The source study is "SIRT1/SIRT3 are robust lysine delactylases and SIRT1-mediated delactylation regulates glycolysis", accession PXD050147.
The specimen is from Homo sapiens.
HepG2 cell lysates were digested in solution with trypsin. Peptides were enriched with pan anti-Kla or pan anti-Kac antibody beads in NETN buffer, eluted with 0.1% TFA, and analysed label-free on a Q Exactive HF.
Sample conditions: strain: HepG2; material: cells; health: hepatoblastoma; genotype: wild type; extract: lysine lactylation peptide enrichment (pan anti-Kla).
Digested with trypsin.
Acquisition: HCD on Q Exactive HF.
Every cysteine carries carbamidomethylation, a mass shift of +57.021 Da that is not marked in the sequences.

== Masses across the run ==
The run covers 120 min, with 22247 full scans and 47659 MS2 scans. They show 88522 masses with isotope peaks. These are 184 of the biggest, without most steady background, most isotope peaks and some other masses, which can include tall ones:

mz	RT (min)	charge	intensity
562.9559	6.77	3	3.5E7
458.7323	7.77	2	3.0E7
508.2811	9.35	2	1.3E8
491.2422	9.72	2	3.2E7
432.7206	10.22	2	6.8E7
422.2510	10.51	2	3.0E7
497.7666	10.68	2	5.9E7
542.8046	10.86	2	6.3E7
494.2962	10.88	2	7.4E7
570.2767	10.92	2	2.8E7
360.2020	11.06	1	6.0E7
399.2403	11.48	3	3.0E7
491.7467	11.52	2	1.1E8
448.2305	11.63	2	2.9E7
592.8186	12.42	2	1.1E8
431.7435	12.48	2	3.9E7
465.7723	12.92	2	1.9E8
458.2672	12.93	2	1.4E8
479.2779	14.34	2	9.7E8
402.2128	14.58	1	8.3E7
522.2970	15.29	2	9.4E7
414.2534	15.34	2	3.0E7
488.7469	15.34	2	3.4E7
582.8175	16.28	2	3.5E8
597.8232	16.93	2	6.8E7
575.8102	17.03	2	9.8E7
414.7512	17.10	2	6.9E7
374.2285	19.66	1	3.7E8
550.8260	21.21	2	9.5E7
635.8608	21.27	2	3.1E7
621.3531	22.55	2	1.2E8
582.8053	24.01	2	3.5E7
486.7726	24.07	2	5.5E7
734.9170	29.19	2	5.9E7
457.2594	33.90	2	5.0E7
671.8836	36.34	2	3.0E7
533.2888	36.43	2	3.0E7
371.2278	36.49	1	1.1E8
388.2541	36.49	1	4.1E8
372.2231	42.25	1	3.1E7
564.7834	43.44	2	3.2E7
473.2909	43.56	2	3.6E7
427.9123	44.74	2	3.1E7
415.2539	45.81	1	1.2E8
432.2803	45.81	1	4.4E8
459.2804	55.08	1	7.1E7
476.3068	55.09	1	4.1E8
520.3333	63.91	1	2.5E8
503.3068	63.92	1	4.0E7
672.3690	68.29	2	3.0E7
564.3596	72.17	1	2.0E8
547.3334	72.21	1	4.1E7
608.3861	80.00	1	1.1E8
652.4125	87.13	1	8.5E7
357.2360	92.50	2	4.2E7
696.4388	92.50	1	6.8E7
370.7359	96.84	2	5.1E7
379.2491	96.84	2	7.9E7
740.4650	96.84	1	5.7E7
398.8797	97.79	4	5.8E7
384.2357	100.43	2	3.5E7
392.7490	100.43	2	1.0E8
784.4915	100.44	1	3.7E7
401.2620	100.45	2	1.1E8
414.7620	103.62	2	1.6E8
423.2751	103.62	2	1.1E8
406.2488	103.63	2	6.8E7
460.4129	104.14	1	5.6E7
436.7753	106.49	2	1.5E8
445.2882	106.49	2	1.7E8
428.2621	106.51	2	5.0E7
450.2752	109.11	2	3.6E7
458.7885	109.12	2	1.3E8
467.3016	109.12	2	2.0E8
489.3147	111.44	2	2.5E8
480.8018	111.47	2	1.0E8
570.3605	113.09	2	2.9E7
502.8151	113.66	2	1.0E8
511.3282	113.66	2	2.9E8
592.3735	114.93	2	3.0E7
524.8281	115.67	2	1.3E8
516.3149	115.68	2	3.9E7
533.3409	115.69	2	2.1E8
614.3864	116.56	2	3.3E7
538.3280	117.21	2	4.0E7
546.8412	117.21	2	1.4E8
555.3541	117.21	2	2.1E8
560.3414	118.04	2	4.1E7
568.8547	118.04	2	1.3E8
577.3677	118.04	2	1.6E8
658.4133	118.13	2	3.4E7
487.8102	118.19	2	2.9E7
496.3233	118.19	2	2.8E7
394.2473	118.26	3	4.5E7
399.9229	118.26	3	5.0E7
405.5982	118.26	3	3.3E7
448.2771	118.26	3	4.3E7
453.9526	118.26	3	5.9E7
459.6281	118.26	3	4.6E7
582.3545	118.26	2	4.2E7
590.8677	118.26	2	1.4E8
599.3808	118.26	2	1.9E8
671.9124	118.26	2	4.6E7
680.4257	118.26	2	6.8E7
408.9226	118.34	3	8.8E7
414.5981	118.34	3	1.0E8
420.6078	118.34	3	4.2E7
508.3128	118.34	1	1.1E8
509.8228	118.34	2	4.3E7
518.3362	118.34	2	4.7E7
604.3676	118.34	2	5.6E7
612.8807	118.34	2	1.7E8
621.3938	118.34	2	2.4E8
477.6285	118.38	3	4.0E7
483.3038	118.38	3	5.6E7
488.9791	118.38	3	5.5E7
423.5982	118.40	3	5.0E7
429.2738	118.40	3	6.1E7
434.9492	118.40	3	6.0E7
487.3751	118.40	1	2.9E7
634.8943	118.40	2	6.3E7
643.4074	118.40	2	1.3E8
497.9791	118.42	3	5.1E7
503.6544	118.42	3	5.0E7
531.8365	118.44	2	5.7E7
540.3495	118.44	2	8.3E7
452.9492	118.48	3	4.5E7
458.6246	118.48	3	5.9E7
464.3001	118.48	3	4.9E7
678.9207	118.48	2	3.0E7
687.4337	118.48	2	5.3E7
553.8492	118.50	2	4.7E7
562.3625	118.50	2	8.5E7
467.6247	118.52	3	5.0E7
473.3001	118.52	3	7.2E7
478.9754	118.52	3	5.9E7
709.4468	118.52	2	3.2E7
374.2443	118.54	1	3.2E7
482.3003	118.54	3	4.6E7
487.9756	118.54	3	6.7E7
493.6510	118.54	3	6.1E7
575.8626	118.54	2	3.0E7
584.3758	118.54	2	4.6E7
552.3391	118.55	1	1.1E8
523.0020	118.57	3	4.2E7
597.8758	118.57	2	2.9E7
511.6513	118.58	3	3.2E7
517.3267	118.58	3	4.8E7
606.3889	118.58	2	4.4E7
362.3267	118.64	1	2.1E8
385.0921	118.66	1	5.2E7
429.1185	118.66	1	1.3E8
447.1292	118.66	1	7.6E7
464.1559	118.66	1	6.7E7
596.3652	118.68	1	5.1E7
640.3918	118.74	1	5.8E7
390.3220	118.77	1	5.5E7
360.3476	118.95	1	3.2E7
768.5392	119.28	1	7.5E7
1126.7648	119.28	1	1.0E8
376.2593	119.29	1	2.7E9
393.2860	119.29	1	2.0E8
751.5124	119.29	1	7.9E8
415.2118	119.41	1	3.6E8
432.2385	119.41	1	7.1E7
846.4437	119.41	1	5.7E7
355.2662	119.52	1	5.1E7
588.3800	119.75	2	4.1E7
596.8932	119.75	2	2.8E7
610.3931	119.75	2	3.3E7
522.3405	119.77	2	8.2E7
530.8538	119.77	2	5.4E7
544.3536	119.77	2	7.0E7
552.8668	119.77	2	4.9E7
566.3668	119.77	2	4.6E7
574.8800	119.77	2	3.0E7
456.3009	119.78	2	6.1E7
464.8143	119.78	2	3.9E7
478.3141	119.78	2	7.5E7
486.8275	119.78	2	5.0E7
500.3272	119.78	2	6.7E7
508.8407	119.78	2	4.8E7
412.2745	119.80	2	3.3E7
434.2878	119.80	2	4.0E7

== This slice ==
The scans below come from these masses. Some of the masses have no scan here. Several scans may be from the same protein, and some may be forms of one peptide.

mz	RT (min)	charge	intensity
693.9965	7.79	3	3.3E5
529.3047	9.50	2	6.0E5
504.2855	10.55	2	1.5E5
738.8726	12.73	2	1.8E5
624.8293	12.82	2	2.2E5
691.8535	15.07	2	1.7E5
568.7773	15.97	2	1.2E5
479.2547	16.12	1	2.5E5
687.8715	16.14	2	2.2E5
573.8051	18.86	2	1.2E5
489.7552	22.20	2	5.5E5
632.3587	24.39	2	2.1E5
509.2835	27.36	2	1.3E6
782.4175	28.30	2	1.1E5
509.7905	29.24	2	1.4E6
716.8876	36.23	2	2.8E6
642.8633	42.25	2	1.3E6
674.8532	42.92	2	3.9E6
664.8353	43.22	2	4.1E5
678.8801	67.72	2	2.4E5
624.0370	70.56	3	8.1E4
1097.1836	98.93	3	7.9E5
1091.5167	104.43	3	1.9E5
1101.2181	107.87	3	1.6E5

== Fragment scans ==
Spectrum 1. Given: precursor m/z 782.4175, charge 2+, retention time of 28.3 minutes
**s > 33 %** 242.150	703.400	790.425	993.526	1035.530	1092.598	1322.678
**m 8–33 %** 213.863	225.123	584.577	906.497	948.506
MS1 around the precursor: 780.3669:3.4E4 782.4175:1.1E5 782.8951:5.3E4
Call: IQSSLSSASPSK(+72.02)ATK [35%]; alternatively none of these [65%]
Interpreted peaks:
ion	m/z
y10+	1035.530
b2+	242.150
y6+	703.400
y7+	790.425
y13+	1322.678
y9+	948.506
b2-NH3+	225.123

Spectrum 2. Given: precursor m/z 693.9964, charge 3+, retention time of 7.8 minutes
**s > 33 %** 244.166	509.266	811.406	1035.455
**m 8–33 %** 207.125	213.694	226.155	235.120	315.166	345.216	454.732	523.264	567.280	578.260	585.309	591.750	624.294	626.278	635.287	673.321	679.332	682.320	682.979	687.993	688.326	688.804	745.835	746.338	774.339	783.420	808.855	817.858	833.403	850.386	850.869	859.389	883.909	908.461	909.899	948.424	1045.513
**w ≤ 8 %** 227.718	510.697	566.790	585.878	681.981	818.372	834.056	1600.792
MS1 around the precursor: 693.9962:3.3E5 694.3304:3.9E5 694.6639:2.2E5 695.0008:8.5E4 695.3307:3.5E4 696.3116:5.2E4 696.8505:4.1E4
Call: NK(+72.02)NRPEPHSDENGSTTPK [90%]
Interpreted peaks:
ion	m/z
y2+	244.166
b6+	811.406
y10+	1035.455
precursor-NH3+++	688.326
y12++	635.287
int. PH	235.120
b8++	523.264
b14-H2O++	808.855
b4+	585.309
b13++	774.339
y2-H2O+	226.155
y9+	948.424
b2+	315.166
b15-H2O++	859.389
y12-H2O++	626.278
b10++	624.294
b12++ iso1	746.338
precursor-H2O+++	687.993
b16-H2O++	909.899
b14++	817.858
b8+	1045.513
y11-NH3++	578.260
b12++	745.835
y8+	833.403
b11++	688.804
b7++	454.732
b7+	908.461
y3+	345.216
int. PH-CO	207.125

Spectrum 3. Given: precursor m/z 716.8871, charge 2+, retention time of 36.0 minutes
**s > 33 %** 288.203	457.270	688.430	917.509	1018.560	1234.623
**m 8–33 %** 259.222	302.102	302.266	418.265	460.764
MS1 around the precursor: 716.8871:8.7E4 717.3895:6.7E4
Call: VVSETNDTK(+72.02)VLR [40%]; alternatively none of these [60%]
Interpreted peaks:
ion	m/z
y10+	1234.623
y8+	1018.560
y7+	917.509
y5+	688.430
y2+	288.203

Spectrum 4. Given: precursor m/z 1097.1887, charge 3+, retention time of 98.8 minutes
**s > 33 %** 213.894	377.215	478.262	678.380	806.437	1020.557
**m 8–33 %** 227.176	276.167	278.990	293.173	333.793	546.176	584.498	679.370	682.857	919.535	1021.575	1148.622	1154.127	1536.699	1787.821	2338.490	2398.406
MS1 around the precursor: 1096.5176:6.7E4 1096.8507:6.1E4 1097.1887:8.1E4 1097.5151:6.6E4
Call: LLEDGEDFNLGDALDSSNSM(+15.99)QTIQK(+72.02)TTTR selected as M+2 [40%]; alternatively none of these [60%]
Interpreted peaks:
ion	m/z
y6+	806.437
y4+	478.262
y5+	678.380
y3+	377.215
y8+	1020.557
y9+	1148.622
b2+	227.176
y2+	276.167

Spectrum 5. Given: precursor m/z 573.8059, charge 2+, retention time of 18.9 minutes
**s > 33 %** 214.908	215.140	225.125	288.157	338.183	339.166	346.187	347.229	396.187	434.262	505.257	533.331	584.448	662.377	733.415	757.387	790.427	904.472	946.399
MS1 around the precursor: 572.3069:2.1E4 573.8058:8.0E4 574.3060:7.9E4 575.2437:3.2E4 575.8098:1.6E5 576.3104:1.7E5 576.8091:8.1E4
Call: ELNGAEVSK(+72.02)K [80%]; alternatively ELNGAEVSKK(+72.02) [10%]
Too few site-determining ions to place the modification firmly.
Interpreted peaks for the first candidate:
ion	m/z
a2+	215.140
y3+	434.262
b4-H2O+	396.187
y5+	662.377
y7+	790.427
y8+	904.472
y4+	533.331
y6+	733.415
y2+	347.229
b3-H2O+	339.166
b2-H2O+	225.125
int. SK(+72.02)	288.157

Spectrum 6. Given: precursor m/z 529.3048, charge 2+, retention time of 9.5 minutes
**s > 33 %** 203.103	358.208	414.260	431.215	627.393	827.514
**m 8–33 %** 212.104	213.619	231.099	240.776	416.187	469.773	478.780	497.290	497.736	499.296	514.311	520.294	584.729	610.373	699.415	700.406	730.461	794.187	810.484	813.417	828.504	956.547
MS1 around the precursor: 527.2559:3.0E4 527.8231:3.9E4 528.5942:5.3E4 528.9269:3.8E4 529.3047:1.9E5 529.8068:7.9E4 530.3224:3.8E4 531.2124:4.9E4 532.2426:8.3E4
Call: TEK(+72.02)LRPNK [90%]
Interpreted peaks:
ion	m/z
y6+	827.514
a2+	203.103
y5+	627.393
y6++	414.260
y3+	358.208
b3+	431.215
y4+	514.311
b2+	231.099
y7-H2O++	469.773
b5+	700.406
y7++	478.780
y6-NH3+	810.484
y7+	956.547
y4-NH3+	497.290
int. PN	212.104
precursor-H2O++	520.294
y5-NH3+	610.373

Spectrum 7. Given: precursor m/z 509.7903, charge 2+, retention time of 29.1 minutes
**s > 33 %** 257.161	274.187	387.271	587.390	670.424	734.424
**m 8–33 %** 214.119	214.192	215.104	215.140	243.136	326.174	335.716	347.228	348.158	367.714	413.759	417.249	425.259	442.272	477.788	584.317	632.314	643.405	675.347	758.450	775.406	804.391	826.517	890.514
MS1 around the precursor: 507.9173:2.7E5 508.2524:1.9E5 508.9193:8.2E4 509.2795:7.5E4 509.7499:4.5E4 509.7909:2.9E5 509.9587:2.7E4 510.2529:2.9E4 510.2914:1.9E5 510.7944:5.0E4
Call: AGGVM(+15.99)K(+72.02)IVR [90%]
Interpreted peaks:
ion	m/z
y4+	587.390
y5-CH4SO+	670.424
y5+	734.424
y2-NH3+	257.161
y2+	274.187
y3+	387.271
y5++	367.714
int. GGV	214.119
y5-CH4SO++	335.716
y6++	417.249
y7-CH4SO+	826.517
precursor-CH4SO++	477.788
b6+	632.314
int. M(+15.99)K(+72.02)	348.158
y7+	890.514

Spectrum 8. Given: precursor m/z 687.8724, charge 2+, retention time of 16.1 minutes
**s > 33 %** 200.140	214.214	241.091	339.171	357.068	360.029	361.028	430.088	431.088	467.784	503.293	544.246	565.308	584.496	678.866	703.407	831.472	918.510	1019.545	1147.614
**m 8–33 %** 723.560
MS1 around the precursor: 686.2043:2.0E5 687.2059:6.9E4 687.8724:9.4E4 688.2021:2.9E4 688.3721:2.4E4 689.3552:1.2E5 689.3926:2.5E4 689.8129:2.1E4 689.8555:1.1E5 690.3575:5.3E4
Call: QVQTSQK(+72.02)NTLR [90%]
Interpreted peaks:
ion	m/z
precursor-H2O++	678.866
y7+	918.510
y8+	1019.545
y9+	1147.614
y5+	703.407
a2+	200.140
y4+	503.293
y6+	831.472
y9-H2O++	565.308
b3-NH3+	339.171

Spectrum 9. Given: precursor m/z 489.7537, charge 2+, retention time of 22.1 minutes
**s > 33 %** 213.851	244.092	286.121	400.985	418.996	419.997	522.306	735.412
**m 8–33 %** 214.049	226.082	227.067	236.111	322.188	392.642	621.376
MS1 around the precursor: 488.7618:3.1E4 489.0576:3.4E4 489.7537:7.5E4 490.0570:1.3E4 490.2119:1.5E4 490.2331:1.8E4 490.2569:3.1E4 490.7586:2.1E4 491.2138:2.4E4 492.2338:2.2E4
Call: DQNVK(+72.02)FR [90%]
Interpreted peaks:
ion	m/z
y5+	735.412
y3+	522.306
b2+	244.092
y4+	621.376
y2+	322.188
b2-H2O+	226.082
b2-NH3+	227.067

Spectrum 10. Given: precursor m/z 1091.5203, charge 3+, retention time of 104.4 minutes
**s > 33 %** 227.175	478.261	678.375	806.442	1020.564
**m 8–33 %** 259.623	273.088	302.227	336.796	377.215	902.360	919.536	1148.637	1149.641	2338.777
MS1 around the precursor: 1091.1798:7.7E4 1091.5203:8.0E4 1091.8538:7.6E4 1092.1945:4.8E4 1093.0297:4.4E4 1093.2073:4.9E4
Call: LLEDGEDFNLGDALDSSNSMQTIQK(+72.02)TTTR selected as M+1 [40%]; alternatively none of these [60%]
Interpreted peaks:
ion	m/z
y6+	806.442
y8+	1020.564
y4+	478.261
y5+	678.375
b2+	227.175
y3+	377.215
y9+ iso1	1149.641
y7+	919.536
y9+	1148.637

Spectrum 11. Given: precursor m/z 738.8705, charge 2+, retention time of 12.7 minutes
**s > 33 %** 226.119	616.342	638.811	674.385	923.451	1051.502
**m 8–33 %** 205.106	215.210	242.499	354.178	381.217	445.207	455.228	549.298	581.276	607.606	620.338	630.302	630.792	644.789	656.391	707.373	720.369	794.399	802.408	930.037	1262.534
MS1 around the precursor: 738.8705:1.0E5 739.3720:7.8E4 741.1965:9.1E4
Call: LSPQQESSASSK(+72.02)R [85%]; alternatively none of these [15%]
Interpreted peaks:
ion	m/z
y11++	638.811
y9+	1051.502
int. PQ	226.119
y8+	923.451
y7+	794.399
y11-NH3++	630.302
y10-H2O++	581.276
y4+	549.298
y6+	707.373
int. PQQ	354.178
y5+	620.338

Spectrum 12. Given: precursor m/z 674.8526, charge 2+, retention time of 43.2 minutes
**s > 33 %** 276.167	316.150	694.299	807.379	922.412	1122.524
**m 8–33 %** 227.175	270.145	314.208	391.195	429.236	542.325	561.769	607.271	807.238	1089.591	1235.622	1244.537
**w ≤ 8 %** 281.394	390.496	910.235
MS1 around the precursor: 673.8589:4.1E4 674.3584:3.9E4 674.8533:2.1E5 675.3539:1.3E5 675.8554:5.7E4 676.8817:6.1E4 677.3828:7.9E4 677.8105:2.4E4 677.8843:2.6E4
Call: ILK(+72.02)DLSSEDTR [90%]
Interpreted peaks:
ion	m/z
y8+	922.412
y2+	276.167
y9+	1122.524
y7+	807.379
y6+	694.299
int. K(+72.02)D	316.150
int. LK(+72.02)D	429.236
y9++	561.769
y5+	607.271
int. LK(+72.02)	314.208
b2+	227.175
y3+	391.195
b4+	542.325
y10+	1235.622

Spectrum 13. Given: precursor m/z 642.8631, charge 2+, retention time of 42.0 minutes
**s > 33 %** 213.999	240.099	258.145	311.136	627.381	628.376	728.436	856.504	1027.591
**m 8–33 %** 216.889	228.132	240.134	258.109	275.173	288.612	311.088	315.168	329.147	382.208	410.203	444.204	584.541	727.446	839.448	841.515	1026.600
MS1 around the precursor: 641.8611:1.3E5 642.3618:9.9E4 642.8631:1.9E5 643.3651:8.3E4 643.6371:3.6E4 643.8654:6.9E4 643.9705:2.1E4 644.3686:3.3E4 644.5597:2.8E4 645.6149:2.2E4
Call: GK(+72.02)GEITPAAIQK [90%]
Interpreted peaks:
ion	m/z
y10+	1027.591
y6+	627.381
b2+	258.145
y7+	728.436
b2-H2O+	240.134
y8+	841.515
b4+	444.204
b3+	315.168
y2+	275.173

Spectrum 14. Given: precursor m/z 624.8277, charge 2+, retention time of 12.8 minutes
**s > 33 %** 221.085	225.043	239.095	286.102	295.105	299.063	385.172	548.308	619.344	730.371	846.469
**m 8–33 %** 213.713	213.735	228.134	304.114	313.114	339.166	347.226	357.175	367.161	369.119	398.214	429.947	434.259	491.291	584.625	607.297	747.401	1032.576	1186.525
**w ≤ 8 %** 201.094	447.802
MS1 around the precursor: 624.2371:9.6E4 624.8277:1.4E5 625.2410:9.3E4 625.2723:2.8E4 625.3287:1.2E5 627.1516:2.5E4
Call: ESSVVQAGGSK(+72.02)K [85%]; alternatively none of these [15%]
Interpreted peaks:
ion	m/z
y6+	619.344
y8+	846.469
y5+	548.308
y7-NH3+	730.371
b4-H2O+	385.172
b3-H2O+	286.102
y7+	747.401
b3+	304.114
y2+	347.226
y4+	491.291
y10+	1032.576
int. VQ	228.134
y3+	434.259

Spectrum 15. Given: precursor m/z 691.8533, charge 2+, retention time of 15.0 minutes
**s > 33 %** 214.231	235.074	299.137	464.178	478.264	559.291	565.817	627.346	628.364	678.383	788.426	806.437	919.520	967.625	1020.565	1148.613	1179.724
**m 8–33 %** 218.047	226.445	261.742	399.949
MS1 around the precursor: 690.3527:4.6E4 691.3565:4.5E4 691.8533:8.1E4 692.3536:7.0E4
Call: SM(+15.99)QTIQK(+72.02)TTTR [90%]
Interpreted peaks:
ion	m/z
y6+	806.437
y7+	919.520
y9+	1148.613
y5+	678.383
y4+	478.264
y8+	1020.565
b2+	235.074
y6-H2O+	788.426
y9-H2O++	565.817
b3-CH4SO+	299.137
b4+	464.178

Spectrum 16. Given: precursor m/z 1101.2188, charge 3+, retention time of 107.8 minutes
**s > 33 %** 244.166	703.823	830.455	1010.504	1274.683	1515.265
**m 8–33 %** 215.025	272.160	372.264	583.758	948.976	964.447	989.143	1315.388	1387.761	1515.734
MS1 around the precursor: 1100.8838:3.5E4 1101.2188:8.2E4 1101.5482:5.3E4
Call: K(+72.02)APGFGGFGSSAVSGGSTAAM(+15.99)ITETIIETDKPK selected as M+1 [40%]; alternatively none of these [60%]
Interpreted peaks:
ion	m/z
y2+	244.166
y7+	830.455
y31++	1515.265
y11+	1274.683
y31+++	1010.504
y12+	1387.761
b2+	272.160
y3+	372.264

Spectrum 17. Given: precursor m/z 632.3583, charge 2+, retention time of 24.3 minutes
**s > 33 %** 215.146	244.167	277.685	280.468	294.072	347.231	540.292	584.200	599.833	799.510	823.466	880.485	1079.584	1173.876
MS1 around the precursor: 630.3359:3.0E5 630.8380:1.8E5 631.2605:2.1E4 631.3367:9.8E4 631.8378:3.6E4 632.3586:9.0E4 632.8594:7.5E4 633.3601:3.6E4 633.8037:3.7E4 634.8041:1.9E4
Call: ALAQGPHIEK(+72.02)K [30%]; alternatively ALAQGPHIEKK(+72.02) [10%]; alternatively none of these [60%]
Too few site-determining ions to place the modification firmly.
Interpreted peaks for the first candidate:
ion	m/z
y9++	540.292
y7+	880.485
y2+	347.231
y9+	1079.584
y6+	823.466

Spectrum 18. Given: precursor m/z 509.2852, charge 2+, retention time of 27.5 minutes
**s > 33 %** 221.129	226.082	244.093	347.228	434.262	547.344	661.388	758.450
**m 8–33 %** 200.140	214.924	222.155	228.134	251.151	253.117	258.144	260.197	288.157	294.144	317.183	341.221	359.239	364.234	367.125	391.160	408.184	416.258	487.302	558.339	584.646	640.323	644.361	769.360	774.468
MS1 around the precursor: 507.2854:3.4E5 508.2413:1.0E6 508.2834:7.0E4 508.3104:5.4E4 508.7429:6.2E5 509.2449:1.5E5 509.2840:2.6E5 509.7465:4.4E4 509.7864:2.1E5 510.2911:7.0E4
Call: ENLNLSK(+72.02)K [65%]; alternatively ENLNLSKK(+72.02) [10%]; alternatively none of these [25%]
Too few site-determining ions to place the modification firmly.
Interpreted peaks for the first candidate:
ion	m/z
y3+	434.262
y4+	547.344
y2+	347.228
b2-H2O+	226.082
y5+	661.388
b2+	244.093
int. NL	228.134
int. SK(+72.02)	288.157
y5-NH3+	644.361
int. NL-CO	200.140
y6+	774.468

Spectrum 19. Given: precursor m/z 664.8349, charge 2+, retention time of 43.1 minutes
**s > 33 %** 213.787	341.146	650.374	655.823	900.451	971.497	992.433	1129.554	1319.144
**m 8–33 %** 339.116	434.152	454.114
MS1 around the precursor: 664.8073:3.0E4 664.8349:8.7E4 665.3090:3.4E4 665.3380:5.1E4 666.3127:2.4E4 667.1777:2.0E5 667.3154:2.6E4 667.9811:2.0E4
Call: QASAASYFQK(+72.02)R [40%]; alternatively none of these [60%]
Interpreted peaks:
ion	m/z
y6+	900.451
precursor-H2O++	655.823
y4+	650.374
b4-NH3+	341.146
y7+	971.497
y9+	1129.554

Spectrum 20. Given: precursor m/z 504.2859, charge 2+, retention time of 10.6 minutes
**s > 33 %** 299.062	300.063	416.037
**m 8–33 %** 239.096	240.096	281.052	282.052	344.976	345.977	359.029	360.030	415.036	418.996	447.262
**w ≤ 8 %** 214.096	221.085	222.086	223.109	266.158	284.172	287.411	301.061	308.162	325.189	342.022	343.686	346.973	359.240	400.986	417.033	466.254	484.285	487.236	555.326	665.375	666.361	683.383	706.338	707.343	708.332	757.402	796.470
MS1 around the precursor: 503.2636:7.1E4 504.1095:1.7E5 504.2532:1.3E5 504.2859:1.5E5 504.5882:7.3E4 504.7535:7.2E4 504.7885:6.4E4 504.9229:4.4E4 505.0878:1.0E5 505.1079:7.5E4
Call: NPLQAK(+72.02)HK [40%]; alternatively none of these [60%]
Interpreted peaks:
ion	m/z
y7++	447.262
y5+	683.383
y4+	555.326
y6+	796.470
b3-NH3+	308.162
y3+	484.285
y5-NH3+	666.361
y2+	284.172
b3+	325.189

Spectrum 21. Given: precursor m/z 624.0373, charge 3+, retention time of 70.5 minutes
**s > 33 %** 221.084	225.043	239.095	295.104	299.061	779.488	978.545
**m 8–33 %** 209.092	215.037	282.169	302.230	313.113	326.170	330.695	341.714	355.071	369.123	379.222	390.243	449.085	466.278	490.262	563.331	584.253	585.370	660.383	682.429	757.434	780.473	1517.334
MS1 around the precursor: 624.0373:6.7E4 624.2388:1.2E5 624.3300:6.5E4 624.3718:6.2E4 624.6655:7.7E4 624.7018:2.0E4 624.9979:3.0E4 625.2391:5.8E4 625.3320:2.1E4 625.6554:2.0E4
Call: LTRPVPAGADLPPPK(+72.02)IR [40%]; alternatively none of these [60%]
Interpreted peaks:
ion	m/z
y6+	779.488
b10+	978.545
y6++	390.243
y5+	682.429
y4+	585.370
y5++	341.714
int. DLP	326.170

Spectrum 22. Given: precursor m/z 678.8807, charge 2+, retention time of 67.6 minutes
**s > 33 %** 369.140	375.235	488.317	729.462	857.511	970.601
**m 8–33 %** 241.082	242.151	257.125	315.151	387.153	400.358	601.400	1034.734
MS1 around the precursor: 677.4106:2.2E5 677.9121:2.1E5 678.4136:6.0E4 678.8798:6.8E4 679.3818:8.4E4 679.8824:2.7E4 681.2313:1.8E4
Call: EEQLQQILK(+72.02)R [90%]
Interpreted peaks:
ion	m/z
b3-H2O+	369.140
y3+	488.317
y6+	857.511
y7+	970.601
y5+	729.462
y2+	375.235
y4+	601.400
b2-H2O+	241.082
b3+	387.153
int. QL	242.151
int. QQ	257.125

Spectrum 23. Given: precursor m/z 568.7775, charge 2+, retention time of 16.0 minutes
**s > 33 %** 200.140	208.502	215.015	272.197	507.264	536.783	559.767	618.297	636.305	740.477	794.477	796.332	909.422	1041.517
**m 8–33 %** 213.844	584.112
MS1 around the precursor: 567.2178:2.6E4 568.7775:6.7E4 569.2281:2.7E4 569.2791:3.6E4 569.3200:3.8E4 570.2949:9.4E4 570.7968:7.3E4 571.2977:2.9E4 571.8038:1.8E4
Call: QVLCEK(+72.02)CK [80%]; alternatively QVLCEKCK(+72.02) [10%]
Too few site-determining ions to place the modification firmly.
Interpreted peaks for the first candidate:
ion	m/z
y5+	796.332
y6+	909.422
y3+	507.264
a2+	200.140
precursor-H2O++	559.767
y4-H2O+	618.297
y4+	636.305

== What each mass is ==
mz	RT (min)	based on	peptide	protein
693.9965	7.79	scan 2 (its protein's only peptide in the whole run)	NK(+72.02)NRPEPHSDENGSTTPK	CEBPZ (rests on one peptide)
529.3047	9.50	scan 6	TEK(+72.02)LRPNK	HIVEP1
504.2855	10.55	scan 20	NPLQAK(+72.02)HK (only a guess)	HIVEP1, if the peptide is right
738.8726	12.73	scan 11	LSPQQESSASSK(+72.02)R	HIVEP1
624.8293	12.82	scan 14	ESSVVQAGGSK(+72.02)K	OBI1
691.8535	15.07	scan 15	SM(+15.99)QTIQK(+72.02)TTTR	KRT18 (or a close relative)
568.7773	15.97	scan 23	QVLCEK(+72.02)CK (site uncertain)	PWWP2B
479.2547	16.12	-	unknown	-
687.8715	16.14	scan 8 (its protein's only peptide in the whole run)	QVQTSQK(+72.02)NTLR	DSP (rests on one peptide)
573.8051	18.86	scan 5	ELNGAEVSK(+72.02)K (site uncertain)	HIVEP1
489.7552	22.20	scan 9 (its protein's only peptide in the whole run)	DQNVK(+72.02)FR	RSRC2 (rests on one peptide)
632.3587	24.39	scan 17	ALAQGPHIEK(+72.02)K (only a guess)	HIVEP1, if the peptide is right
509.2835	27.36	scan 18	ENLNLSK(+72.02)K (uncertain)	WDHD1, if the peptide is right
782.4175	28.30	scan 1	IQSSLSSASPSK(+72.02)ATK (only a guess)	OBI1, if the peptide is right
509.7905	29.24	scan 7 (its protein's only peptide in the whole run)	AGGVM(+15.99)K(+72.02)IVR	DIS3 (rests on one peptide)
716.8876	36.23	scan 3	VVSETNDTK(+72.02)VLR (only a guess)	KRT18 (or a close relative), if the peptide is right
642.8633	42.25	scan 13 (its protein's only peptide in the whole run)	GK(+72.02)GEITPAAIQK	SS18 (rests on one peptide)
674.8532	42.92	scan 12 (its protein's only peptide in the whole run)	ILK(+72.02)DLSSEDTR	ATF1 (rests on one peptide)
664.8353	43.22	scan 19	QASAASYFQK(+72.02)R (only a guess)	WDHD1, if the peptide is right
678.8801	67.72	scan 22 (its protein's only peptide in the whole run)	EEQLQQILK(+72.02)R	MNAT1 (rests on one peptide)
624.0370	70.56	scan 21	LTRPVPAGADLPPPK(+72.02)IR (only a guess)	PWWP2B, if the peptide is right
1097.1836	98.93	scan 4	LLEDGEDFNLGDALDSSNSM(+15.99)QTIQK(+72.02)TTTR selected as M+2 (only a guess)	KRT18 (or a close relative), if the peptide is right
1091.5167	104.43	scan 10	LLEDGEDFNLGDALDSSNSMQTIQK(+72.02)TTTR selected as M+1 (only a guess)	KRT18 (or a close relative), if the peptide is right
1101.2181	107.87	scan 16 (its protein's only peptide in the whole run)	K(+72.02)APGFGGFGSSAVSGGSTAAM(+15.99)ITETIIETDKPK selected as M+1 (only a guess)	ARCN1, if the peptide is right (rests on one peptide)

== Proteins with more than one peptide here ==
- Scans 5, 6 and 11: 3 peptides of Zinc finger protein 40 (HIVEP1, P15822). These scans cover residues 22-31, 221-228 and 1734-1746 of its 2718 residues. Scans 17 and 20 may belong here too.